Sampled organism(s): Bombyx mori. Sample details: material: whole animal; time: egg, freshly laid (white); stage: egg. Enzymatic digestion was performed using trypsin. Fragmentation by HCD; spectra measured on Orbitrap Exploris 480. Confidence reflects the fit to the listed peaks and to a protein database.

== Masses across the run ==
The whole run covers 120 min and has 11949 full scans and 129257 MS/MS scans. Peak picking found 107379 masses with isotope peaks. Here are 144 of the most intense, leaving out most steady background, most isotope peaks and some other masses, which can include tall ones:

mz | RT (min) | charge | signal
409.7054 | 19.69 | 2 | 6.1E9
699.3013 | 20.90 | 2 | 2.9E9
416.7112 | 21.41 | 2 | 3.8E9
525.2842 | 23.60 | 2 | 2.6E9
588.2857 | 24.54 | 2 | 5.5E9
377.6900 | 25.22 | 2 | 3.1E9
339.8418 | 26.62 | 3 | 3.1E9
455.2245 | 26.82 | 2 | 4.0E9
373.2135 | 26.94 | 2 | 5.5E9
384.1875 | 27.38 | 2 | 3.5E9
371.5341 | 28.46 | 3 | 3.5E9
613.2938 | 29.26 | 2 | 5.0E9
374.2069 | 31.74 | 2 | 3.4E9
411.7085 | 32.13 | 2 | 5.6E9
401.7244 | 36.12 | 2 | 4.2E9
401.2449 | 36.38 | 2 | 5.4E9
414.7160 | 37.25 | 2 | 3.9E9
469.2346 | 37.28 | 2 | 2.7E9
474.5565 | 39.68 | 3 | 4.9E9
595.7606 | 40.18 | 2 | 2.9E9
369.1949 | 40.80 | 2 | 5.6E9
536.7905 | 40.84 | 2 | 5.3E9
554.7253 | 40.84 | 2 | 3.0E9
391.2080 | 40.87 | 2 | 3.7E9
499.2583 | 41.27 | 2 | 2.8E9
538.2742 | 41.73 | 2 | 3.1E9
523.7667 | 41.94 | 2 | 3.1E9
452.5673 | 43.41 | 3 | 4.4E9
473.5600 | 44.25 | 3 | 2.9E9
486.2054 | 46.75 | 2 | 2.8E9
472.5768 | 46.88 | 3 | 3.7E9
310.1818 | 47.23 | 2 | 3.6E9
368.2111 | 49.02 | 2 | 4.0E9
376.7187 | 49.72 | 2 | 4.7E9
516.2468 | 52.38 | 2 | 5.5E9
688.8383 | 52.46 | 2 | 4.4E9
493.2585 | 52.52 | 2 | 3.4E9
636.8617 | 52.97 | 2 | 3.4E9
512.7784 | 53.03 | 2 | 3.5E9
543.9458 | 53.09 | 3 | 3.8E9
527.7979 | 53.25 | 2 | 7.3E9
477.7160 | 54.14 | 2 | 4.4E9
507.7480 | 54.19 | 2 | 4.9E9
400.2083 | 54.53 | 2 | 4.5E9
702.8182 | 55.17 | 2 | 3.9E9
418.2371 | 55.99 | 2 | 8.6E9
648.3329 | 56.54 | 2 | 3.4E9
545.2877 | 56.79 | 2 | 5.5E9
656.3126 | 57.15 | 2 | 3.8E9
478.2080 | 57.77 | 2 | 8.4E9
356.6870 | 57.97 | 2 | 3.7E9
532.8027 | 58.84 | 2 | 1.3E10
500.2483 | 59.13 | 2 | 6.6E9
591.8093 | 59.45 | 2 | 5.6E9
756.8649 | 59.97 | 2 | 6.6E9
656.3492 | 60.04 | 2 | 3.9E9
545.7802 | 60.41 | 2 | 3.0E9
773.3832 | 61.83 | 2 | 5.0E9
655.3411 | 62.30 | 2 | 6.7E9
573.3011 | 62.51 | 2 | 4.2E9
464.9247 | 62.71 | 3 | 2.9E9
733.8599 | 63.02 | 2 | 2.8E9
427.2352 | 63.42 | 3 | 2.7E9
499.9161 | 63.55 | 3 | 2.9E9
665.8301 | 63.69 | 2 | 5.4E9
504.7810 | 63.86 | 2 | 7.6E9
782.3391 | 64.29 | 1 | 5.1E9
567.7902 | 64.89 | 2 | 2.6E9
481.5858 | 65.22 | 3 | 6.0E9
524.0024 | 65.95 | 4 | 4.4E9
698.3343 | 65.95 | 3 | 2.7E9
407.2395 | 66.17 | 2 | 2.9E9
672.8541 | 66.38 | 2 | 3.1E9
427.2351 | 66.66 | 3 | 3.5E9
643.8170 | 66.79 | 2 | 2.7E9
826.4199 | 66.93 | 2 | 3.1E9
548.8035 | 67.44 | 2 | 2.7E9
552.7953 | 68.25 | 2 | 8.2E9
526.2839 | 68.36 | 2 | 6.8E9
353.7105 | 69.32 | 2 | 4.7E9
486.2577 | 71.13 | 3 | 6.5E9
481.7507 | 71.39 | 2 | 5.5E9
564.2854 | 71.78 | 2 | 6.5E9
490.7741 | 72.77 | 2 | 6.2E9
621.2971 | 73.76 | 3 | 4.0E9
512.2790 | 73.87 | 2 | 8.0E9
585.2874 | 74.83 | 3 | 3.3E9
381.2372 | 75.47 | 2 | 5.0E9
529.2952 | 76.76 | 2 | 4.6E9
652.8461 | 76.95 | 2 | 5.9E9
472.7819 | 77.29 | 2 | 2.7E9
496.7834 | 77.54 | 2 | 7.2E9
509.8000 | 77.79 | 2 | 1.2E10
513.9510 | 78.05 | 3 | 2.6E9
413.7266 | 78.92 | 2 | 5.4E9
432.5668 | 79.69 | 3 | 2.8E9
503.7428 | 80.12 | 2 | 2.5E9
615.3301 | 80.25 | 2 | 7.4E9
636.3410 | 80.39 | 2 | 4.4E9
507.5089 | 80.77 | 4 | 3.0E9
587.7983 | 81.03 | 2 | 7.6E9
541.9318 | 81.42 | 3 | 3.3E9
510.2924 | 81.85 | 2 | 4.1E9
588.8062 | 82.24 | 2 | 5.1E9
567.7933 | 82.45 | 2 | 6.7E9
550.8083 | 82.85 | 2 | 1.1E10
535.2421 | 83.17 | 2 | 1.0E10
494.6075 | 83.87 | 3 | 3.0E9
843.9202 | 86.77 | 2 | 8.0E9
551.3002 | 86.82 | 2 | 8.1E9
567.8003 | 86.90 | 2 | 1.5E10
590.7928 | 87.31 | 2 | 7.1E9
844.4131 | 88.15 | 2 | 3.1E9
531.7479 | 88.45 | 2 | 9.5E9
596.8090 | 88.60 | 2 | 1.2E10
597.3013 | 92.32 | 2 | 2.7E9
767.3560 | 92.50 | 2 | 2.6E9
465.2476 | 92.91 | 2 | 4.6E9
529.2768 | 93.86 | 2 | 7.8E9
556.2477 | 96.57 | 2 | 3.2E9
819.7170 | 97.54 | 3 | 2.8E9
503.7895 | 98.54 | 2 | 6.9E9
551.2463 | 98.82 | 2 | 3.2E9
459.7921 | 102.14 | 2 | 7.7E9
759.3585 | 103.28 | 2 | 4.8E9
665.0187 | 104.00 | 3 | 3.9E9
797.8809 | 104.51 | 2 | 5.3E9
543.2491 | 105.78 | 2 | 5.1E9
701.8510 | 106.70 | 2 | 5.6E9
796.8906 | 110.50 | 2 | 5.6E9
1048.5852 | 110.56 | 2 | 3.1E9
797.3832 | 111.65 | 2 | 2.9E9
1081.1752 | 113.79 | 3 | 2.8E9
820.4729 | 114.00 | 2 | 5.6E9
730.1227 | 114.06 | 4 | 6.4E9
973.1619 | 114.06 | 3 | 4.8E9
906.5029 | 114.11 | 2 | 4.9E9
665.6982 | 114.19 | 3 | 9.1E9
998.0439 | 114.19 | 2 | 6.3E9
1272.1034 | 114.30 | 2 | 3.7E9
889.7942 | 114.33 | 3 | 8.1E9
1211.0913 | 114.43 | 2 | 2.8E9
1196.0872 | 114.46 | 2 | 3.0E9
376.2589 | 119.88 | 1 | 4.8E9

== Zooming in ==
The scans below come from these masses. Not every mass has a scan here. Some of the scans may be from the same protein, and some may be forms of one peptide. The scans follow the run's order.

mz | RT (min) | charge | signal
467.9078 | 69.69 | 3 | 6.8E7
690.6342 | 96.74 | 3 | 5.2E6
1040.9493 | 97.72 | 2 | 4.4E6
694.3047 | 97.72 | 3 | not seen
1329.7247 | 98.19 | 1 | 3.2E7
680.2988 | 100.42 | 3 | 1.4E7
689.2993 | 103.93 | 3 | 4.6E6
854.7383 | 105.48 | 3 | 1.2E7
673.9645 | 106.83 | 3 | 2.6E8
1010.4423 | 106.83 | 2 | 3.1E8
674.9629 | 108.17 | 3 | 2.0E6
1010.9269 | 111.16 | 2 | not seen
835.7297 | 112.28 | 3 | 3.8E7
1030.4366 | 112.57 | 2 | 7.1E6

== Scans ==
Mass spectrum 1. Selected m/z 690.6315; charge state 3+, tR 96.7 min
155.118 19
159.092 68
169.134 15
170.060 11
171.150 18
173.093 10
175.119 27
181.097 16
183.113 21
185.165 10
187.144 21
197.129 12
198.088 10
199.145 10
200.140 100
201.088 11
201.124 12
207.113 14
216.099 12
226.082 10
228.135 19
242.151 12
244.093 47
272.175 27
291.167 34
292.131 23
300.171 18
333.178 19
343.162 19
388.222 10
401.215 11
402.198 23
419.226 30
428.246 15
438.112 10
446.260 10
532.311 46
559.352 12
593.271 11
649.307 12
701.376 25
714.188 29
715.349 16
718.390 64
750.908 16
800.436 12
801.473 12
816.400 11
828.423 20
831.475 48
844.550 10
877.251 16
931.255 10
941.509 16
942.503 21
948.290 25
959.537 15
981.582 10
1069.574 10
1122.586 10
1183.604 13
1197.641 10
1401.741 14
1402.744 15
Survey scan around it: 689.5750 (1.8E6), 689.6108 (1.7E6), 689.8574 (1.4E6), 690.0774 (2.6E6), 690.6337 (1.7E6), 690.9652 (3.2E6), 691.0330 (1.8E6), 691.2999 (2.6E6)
Hits: {"M(+31.99)NC(+57.02)M(+15.99)EYAYQLWLQGSK": 0.90}
Fragment assignments:
- Imm-W, 159.092
- y3, 291.167
- y4-H2O, 401.215
- y4-NH3, 402.198
- y4, 419.226
- b3, 438.112
- y5, 532.311
- b5, 714.188
- y6, 718.390
- y7, 831.475
- b6, 877.251
- y8-NH3, 942.503
- b7, 948.290
- y8, 959.537

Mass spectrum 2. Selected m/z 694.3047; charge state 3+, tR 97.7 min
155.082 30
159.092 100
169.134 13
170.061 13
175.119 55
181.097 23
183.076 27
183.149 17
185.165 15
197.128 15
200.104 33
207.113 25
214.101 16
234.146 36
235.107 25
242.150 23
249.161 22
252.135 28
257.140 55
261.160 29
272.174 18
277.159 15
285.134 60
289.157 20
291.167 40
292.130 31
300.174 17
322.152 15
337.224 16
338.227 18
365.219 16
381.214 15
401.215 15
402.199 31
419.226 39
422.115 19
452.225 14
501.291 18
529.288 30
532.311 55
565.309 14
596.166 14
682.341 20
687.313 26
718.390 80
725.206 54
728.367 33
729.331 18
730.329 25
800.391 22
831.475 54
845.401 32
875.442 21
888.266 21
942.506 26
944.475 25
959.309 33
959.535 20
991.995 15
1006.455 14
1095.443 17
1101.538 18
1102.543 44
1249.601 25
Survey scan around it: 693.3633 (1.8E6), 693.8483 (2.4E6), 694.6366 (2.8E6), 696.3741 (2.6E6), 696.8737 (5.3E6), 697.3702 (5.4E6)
Hits: {"(+43.01)-MNC(+57.02)M(+15.99)EYAYQLWLQGSK": 0.40, "(+43.01)-M(+15.99)NC(+57.02)MEYAYQLWLQGSK": 0.35}
Localization is not certain.
Fragment assignments (first sequence):
- Imm-W, 159.092
- y2, 234.146
- y3, 291.167
- y4-H2O, 401.215
- y4-NH3, 402.199
- y4, 419.226
- int. NC(+57.02)M(+15.99), 422.115
- y5, 532.311
- b4, 596.166
- y6, 718.390
- b5, 725.206
- y7, 831.475
- b6, 888.266
- y8-NH3, 942.506
- b7, 959.309
- y8, 959.535

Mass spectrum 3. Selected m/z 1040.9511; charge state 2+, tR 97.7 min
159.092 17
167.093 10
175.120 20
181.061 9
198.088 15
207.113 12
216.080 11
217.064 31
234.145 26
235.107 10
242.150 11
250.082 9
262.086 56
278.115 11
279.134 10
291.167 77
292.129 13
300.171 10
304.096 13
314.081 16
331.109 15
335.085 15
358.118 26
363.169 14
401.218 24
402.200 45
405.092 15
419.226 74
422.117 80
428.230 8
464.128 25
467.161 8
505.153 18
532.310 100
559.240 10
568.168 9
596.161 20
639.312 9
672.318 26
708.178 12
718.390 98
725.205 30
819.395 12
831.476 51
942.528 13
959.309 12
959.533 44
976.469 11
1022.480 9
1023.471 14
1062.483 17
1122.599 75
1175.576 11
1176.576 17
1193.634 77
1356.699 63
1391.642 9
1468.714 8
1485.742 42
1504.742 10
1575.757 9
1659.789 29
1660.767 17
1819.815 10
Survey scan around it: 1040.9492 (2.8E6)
Against scan 1, this peptide measures about 11.01 Da heavier. Shared peaks include scan 1's y3, y4, y5, y6, y7 and y8. Shifted by that mass: scan 1's b5 to 725.205, b7 to 959.309.
Hits: {"(+43.01)-MNC(+57.02)M(+15.99)EYAYQLWLQGSK": 0.55, "(+43.01)-M(+15.99)NC(+57.02)MEYAYQLWLQGSK": 0.25}
Localization is not certain.
Fragment assignments (first sequence):
- Imm-W, 159.092
- int. YA-CO, 207.113
- y2, 234.145
- int. YA, 235.107
- int. QL, 242.150
- y3, 291.167
- int. YQ, 292.129
- int. LW, 300.171
- int. AYQ, 363.169
- y4-H2O, 401.218
- y4-NH3, 402.200
- y4, 419.226
- int. NC(+57.02)M(+15.99), 422.117
- int. QLW, 428.230
- y5, 532.310
- a4, 568.168
- b4, 596.161
- b5-NH3, 708.178
- y6, 718.390
- b5, 725.205
- y7, 831.476
- b7, 959.309
- y8, 959.533
- y9, 1122.599
- y10, 1193.634
- y11, 1356.699
- y12-NH3, 1468.714
- y12, 1485.742

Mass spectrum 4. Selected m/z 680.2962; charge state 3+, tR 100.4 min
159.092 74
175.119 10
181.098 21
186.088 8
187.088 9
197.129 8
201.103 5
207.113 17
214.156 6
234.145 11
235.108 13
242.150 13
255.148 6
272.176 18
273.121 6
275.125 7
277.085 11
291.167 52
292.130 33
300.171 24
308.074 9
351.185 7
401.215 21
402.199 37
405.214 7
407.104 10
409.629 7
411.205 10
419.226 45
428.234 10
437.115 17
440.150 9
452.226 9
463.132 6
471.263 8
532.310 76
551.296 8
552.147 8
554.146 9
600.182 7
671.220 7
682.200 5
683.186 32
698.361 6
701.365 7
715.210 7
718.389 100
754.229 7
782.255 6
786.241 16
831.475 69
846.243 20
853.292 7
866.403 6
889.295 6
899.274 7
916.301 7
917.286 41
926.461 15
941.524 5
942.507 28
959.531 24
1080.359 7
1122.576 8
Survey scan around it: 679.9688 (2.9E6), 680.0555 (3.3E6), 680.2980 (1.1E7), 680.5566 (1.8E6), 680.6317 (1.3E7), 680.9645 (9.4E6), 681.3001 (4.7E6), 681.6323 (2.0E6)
Compared with scan 1, the neutral mass is about 31.01 Da lighter. Shared peaks include that scan's y3, y4, y5, y6, y7 and y8. Moved by the same mass: that scan's b3 to 407.104, b5 to 683.186, b6 to 846.243, b7 to 917.286.
Hits: {"MN(+0.98)C(+57.02)M(+15.99)EYAYQLWLQGSK": 0.80, "M(+15.99)N(+0.98)C(+57.02)MEYAYQLWLQGSK": 0.15}
Localization is not certain.
Fragment assignments (first sequence):
- Imm-W, 159.092
- int. QG, 186.088
- int. YA-CO, 207.113
- int. QL-CO, 214.156
- y2, 234.145
- int. YA, 235.108
- int. QL, 242.150
- int. LW-CO, 272.176
- int. QGS, 273.121
- int. M(+15.99)E, 277.085
- y3, 291.167
- int. YQ, 292.130
- int. LW, 300.171
- int. C(+57.02)M(+15.99), 308.074
- y6-NH3²⁺, 351.185
- y4-H2O, 401.215
- y4-NH3, 402.199
- int. YQL, 405.214
- b3, 407.104
- y4, 419.226
- int. C(+57.02)M(+15.99)E, 437.115
- int. M(+15.99)EY, 440.150
- y8-H2O²⁺, 471.263
- y5, 532.310
- int. N(+0.98)C(+57.02)M(+15.99)E, 552.147
- b4, 554.146
- int. C(+57.02)M(+15.99)EY, 600.182
- b5, 683.186
- y6-NH3, 701.365
- y6, 718.389
- b6-CH4SO, 782.255
- y7, 831.475
- b6, 846.243
- b7-CH4SO, 853.292
- a7, 889.295
- b7-H2O, 899.274
- b7, 917.286
- y8-H2O, 941.524
- y8-NH3, 942.507
- y8, 959.531
- b8, 1080.359

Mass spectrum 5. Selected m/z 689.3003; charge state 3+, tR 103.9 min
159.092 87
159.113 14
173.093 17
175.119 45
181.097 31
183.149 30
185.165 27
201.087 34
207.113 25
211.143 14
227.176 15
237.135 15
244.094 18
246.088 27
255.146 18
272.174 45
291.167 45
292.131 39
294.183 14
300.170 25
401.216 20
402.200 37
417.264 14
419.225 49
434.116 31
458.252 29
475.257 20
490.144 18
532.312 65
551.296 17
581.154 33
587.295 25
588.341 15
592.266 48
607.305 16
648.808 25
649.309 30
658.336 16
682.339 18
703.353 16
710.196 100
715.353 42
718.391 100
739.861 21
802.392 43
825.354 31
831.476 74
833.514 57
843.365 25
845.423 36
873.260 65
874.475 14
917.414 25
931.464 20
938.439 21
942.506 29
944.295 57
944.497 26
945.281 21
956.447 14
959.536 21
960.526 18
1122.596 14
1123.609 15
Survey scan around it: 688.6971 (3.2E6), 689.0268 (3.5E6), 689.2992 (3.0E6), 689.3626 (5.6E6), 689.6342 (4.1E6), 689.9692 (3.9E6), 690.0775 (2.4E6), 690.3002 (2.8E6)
Compared with scan 1, the neutral mass is about 3.99 Da lighter. Shared peaks include scan 1's y3, y4, y5, y6, y7 and y8. Shifted by that mass: that scan's b3 to 434.116, b5 to 710.196, b6 to 873.260, b7 to 944.295.
Hits: {"(+27.99)-MNC(+57.02)M(+15.99)EYAYQLWLQGSK": 0.80}
Fragment assignments:
- Imm-W, 159.092
- a2, 246.088
- y3, 291.167
- int. YQ, 292.131
- int. LW, 300.170
- y4-H2O, 401.216
- y4-NH3, 402.200
- y4, 419.225
- b3, 434.116
- y5, 532.312
- b4, 581.154
- b5, 710.196
- y6, 718.391
- y7, 831.476
- b6, 873.260
- y8-NH3, 942.506
- b7, 944.295
- y8, 959.536
- y9, 1122.596
- y9 isotope, 1123.609

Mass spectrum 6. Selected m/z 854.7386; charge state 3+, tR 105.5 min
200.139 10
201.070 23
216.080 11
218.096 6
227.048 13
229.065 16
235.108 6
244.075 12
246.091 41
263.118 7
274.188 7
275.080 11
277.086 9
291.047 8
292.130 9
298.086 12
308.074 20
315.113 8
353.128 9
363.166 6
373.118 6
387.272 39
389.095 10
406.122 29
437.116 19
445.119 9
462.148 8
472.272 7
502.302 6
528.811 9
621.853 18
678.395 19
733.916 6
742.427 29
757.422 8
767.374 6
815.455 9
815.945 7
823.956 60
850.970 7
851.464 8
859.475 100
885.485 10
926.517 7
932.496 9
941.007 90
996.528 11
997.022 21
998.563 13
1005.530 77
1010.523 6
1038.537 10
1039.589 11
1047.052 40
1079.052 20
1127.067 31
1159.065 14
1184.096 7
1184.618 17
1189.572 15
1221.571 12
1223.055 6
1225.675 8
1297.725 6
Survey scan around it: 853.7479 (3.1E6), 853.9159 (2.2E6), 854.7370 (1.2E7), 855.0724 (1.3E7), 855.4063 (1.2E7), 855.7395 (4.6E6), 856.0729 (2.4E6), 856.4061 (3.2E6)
Hits: {"MNC(+57.02)M(+57.02)EYAYQLWLQGSKDIVR": 0.20, "MNC(+57.02)ME(+57.02)YAYQLWLQGSKDIVR": 0.15}
Localization is not certain.
Fragment assignments (first sequence):
- a2, 218.096
- b2-NH3, 229.065
- b2, 246.091
- y2, 274.188
- int. AYQ, 363.166
- y3, 387.272
- b3-NH3, 389.095
- b3, 406.122
- y4, 502.302
- y7-NH3, 757.422
- y8-NH3, 885.485
- y9-NH3, 998.563
- y17²⁺, 1079.052
- y18²⁺, 1159.065
- y11-NH3, 1297.725

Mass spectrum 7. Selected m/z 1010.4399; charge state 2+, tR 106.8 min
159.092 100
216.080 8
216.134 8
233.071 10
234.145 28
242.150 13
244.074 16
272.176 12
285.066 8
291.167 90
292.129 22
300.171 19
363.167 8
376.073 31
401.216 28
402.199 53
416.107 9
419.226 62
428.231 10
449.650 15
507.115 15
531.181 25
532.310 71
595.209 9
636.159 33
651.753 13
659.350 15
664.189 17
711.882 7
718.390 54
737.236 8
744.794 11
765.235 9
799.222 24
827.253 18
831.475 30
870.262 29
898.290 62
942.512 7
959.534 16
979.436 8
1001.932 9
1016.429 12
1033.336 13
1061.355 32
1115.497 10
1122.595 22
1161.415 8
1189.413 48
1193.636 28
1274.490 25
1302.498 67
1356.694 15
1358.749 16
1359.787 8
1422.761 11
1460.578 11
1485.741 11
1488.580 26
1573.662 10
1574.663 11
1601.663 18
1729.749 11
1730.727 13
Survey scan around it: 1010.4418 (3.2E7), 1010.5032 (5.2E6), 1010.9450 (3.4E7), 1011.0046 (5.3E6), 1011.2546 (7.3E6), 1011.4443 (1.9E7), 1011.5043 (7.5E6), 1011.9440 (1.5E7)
Hits: unidentified

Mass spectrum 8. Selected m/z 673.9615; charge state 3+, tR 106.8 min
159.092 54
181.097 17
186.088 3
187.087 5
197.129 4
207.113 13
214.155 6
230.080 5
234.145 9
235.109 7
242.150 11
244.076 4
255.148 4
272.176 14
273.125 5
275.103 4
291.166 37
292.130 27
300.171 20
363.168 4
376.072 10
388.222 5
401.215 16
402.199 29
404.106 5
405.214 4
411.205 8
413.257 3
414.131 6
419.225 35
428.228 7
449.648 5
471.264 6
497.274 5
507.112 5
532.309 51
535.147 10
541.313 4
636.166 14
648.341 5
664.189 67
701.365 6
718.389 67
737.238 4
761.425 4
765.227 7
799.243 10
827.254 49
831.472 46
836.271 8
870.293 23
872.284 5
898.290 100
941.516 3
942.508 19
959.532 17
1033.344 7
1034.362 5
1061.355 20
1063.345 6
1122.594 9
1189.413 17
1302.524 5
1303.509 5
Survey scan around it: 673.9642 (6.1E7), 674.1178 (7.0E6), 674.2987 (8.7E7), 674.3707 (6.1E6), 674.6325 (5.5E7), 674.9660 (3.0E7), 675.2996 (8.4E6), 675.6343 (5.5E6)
Hits: not identified

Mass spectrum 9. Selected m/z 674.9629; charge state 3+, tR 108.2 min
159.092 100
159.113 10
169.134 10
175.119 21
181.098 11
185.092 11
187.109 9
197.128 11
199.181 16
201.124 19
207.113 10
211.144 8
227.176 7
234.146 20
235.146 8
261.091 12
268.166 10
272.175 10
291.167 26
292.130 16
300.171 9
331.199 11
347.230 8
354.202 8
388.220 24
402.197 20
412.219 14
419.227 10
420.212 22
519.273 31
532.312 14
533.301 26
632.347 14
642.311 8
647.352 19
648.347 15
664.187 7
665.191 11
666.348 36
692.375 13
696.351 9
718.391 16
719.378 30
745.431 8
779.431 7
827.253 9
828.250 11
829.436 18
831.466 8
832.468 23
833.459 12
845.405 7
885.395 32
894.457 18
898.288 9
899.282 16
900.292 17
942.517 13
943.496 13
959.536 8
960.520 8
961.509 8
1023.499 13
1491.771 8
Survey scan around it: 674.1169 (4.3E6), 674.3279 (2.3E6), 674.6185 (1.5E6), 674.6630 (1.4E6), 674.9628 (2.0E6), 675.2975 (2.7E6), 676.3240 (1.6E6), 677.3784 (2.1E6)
Hits: {"MNC(+57.02)MEYAYQLWLQ(+0.98)GSK": 0.45, "MN(+0.98)C(+57.02)MEYAYQLWLQGSK": 0.40}
Localization is not certain.
Fragment assignments (first sequence):
- Imm-W, 159.092
- y2, 234.146
- y3, 291.167
- y4-H2O, 402.197
- y4, 420.212
- y5, 533.301
- y6, 719.378
- y7, 832.468
- y8-H2O, 942.517
- y8-NH3, 943.496
- y8, 960.520

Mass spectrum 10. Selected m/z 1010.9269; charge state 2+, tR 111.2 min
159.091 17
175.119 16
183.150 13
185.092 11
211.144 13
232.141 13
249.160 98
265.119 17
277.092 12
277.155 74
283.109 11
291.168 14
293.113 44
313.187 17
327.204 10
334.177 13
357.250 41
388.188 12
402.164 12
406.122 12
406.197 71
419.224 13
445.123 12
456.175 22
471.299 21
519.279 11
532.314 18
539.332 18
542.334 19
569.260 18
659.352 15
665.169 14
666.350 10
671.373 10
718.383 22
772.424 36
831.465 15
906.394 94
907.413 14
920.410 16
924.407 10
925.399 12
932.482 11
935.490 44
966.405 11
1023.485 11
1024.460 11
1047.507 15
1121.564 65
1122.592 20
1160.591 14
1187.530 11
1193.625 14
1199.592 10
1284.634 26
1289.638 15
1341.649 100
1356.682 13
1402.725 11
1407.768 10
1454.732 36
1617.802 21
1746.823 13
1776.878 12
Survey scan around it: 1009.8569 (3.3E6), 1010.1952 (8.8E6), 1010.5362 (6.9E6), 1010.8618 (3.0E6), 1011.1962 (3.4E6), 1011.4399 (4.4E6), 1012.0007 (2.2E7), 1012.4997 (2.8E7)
Hits: {"MN(-17.03)C(+57.02)M(+15.99)EYAYQLWLQGSK": 0.30}
Fragment assignments:
- Imm-W, 159.091
- y3, 291.168
- y4, 419.224
- y5, 532.314
- b5, 665.169
- y6, 718.383
- y7, 831.465
- y9, 1122.592
- y10, 1193.625
- y11, 1356.682

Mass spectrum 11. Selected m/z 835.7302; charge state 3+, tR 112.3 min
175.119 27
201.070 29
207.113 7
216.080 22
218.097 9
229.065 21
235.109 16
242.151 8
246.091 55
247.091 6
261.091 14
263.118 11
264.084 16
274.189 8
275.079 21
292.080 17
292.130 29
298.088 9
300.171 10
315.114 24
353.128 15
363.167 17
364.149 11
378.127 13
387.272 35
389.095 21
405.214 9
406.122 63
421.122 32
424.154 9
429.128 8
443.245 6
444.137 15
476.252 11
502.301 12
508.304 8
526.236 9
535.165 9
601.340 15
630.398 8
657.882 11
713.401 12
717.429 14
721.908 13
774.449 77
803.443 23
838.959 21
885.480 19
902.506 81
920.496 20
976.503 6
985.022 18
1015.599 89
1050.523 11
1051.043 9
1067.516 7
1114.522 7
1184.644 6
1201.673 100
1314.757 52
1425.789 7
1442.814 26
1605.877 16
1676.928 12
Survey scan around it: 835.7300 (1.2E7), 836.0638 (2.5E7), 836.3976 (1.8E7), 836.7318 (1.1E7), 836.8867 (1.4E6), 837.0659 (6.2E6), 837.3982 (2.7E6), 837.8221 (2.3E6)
Hits: {"MNC(+57.02)MEYAYQLWLQGSKDIVR": 0.99}
Fragment assignments:
- y1, 175.119
- int. YA-CO, 207.113
- a2, 218.097
- b2-NH3, 229.065
- int. YA, 235.109
- int. QL, 242.151
- b2, 246.091
- int. ME, 261.091
- int. C(+57.02)M-CO, 264.084
- y2, 274.189
- int. NC(+57.02), 275.079
- int. C(+57.02)M, 292.080
- int. YQ, 292.130
- int. LW, 300.171
- int. AYQ, 363.167
- int. EYA, 364.149
- a3, 378.127
- y3, 387.272
- b3-NH3, 389.095
- int. YQL, 405.214
- b3, 406.122
- int. C(+57.02)ME, 421.122
- int. MEY, 424.154
- y8-NH3²⁺, 443.245
- int. AYQL, 476.252
- y4, 502.301
- y9²⁺, 508.304
- int. NC(+57.02)ME, 535.165
- y10²⁺, 601.340
- y5, 630.398
- y11²⁺, 657.882
- y12-NH3²⁺, 713.401
- y6, 717.429
- y12²⁺, 721.908
- y7, 774.449
- y13²⁺, 803.443
- y14²⁺, 838.959
- y8-NH3, 885.480
- y8, 902.506
- y15²⁺, 920.496
- y16-NH3²⁺, 976.503
- y16²⁺, 985.022
- y9, 1015.599
- y17²⁺, 1050.523
- y10-NH3, 1184.644
- y10, 1201.673
- y11, 1314.757
- y12-NH3, 1425.789
- y12, 1442.814
- y13, 1605.877
- y14, 1676.928

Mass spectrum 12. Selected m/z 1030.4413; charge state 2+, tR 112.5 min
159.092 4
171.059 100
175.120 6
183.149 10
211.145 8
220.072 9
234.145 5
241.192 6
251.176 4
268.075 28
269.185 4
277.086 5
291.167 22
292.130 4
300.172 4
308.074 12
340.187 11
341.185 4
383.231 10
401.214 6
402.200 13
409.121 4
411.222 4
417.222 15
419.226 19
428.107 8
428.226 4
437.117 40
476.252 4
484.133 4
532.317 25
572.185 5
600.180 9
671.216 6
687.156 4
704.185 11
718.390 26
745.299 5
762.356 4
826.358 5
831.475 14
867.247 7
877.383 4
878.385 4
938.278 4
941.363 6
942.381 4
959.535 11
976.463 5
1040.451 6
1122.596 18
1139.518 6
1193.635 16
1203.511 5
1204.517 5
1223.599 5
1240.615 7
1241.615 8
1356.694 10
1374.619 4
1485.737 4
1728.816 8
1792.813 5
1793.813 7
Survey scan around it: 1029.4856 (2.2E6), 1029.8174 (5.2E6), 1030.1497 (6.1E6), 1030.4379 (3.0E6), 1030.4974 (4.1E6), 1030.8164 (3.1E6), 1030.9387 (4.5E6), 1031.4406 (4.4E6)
Relative to scan 1, the neutral mass is about 10.00 Da lighter. Recurring here: that scan's y3, y4, y6, y7 and y8. Moved by the same mass: scan 1's b5 to 704.185, b6 to 867.247, b7 to 938.278.
Hits: {"MNC(+57.02)M(+15.99)EYAYQLWLQGSK with a sodium ion in place of a proton (+21.982 Da) (unlocalised)": 0.65, "M(+15.99)NC(+57.02)MEYAYQLWLQGSK plus a sodium ion in place of a proton (+21.982 Da), site not determined": 0.20}
Localization is not certain.
Fragment assignments (first sequence):
- Imm-W, 159.092
- y2, 234.145
- y3, 291.167
- y4-H2O, 401.214
- y4-NH3, 402.200
- y4, 419.226
- int. AYQL, 476.252
- b5-NH3, 687.156
- b5, 704.185
- y6, 718.390
- y7, 831.475
- b6, 867.247
- b7, 938.278
- y8, 959.535
- y9, 1122.596
- y10, 1193.635
- y11, 1356.694

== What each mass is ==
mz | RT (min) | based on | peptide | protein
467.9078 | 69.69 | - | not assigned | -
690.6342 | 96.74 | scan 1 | M(+31.99)NC(+57.02)M(+15.99)EYAYQLWLQGSK | LP3 (or a close relative)
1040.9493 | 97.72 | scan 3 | (+43.01)-MNC(+57.02)M(+15.99)EYAYQLWLQGSK (uncertain) | LP3 (or a close relative), if the peptide is right
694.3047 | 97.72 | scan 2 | (+43.01)-MNC(+57.02)M(+15.99)EYAYQLWLQGSK (only a guess) | LP3 (or a close relative), if the peptide is right
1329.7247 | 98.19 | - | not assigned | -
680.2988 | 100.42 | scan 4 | MN(+0.98)C(+57.02)M(+15.99)EYAYQLWLQGSK (site uncertain) | LP3 (or a close relative)
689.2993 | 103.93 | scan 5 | (+27.99)-MNC(+57.02)M(+15.99)EYAYQLWLQGSK (uncertain) | LP3 (or a close relative), if the peptide is right
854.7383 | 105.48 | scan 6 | MNC(+57.02)M(+57.02)EYAYQLWLQGSKDIVR (only a guess) | LP3 (or a close relative), if the peptide is right
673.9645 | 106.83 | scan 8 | not assigned | -
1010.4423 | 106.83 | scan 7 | not assigned | -
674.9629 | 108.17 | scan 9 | MNC(+57.02)MEYAYQLWLQ(+0.98)GSK (site uncertain) | LP3 (or a close relative)
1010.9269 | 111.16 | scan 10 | MN(-17.03)C(+57.02)M(+15.99)EYAYQLWLQGSK (only a guess) | LP3 (or a close relative), if the peptide is right
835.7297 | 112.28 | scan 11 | MNC(+57.02)MEYAYQLWLQGSKDIVR | LP3 (or a close relative)
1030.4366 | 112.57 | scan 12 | MNC(+57.02)M(+15.99)EYAYQLWLQGSK + a sodium ion in place of a proton (+21.982 Da) (site open) (site uncertain) | LP3 (or a close relative)

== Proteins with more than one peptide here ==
- Scans 1, 4, 9, 11 and 12: 2 peptides of Low molecular mass lipoprotein 3 (LP3, Q00802). These scans cover residues 72-91 of its 256 residues. Each could also come from a close relative. Scans 2, 3, 5, 6 and 10 may belong here too.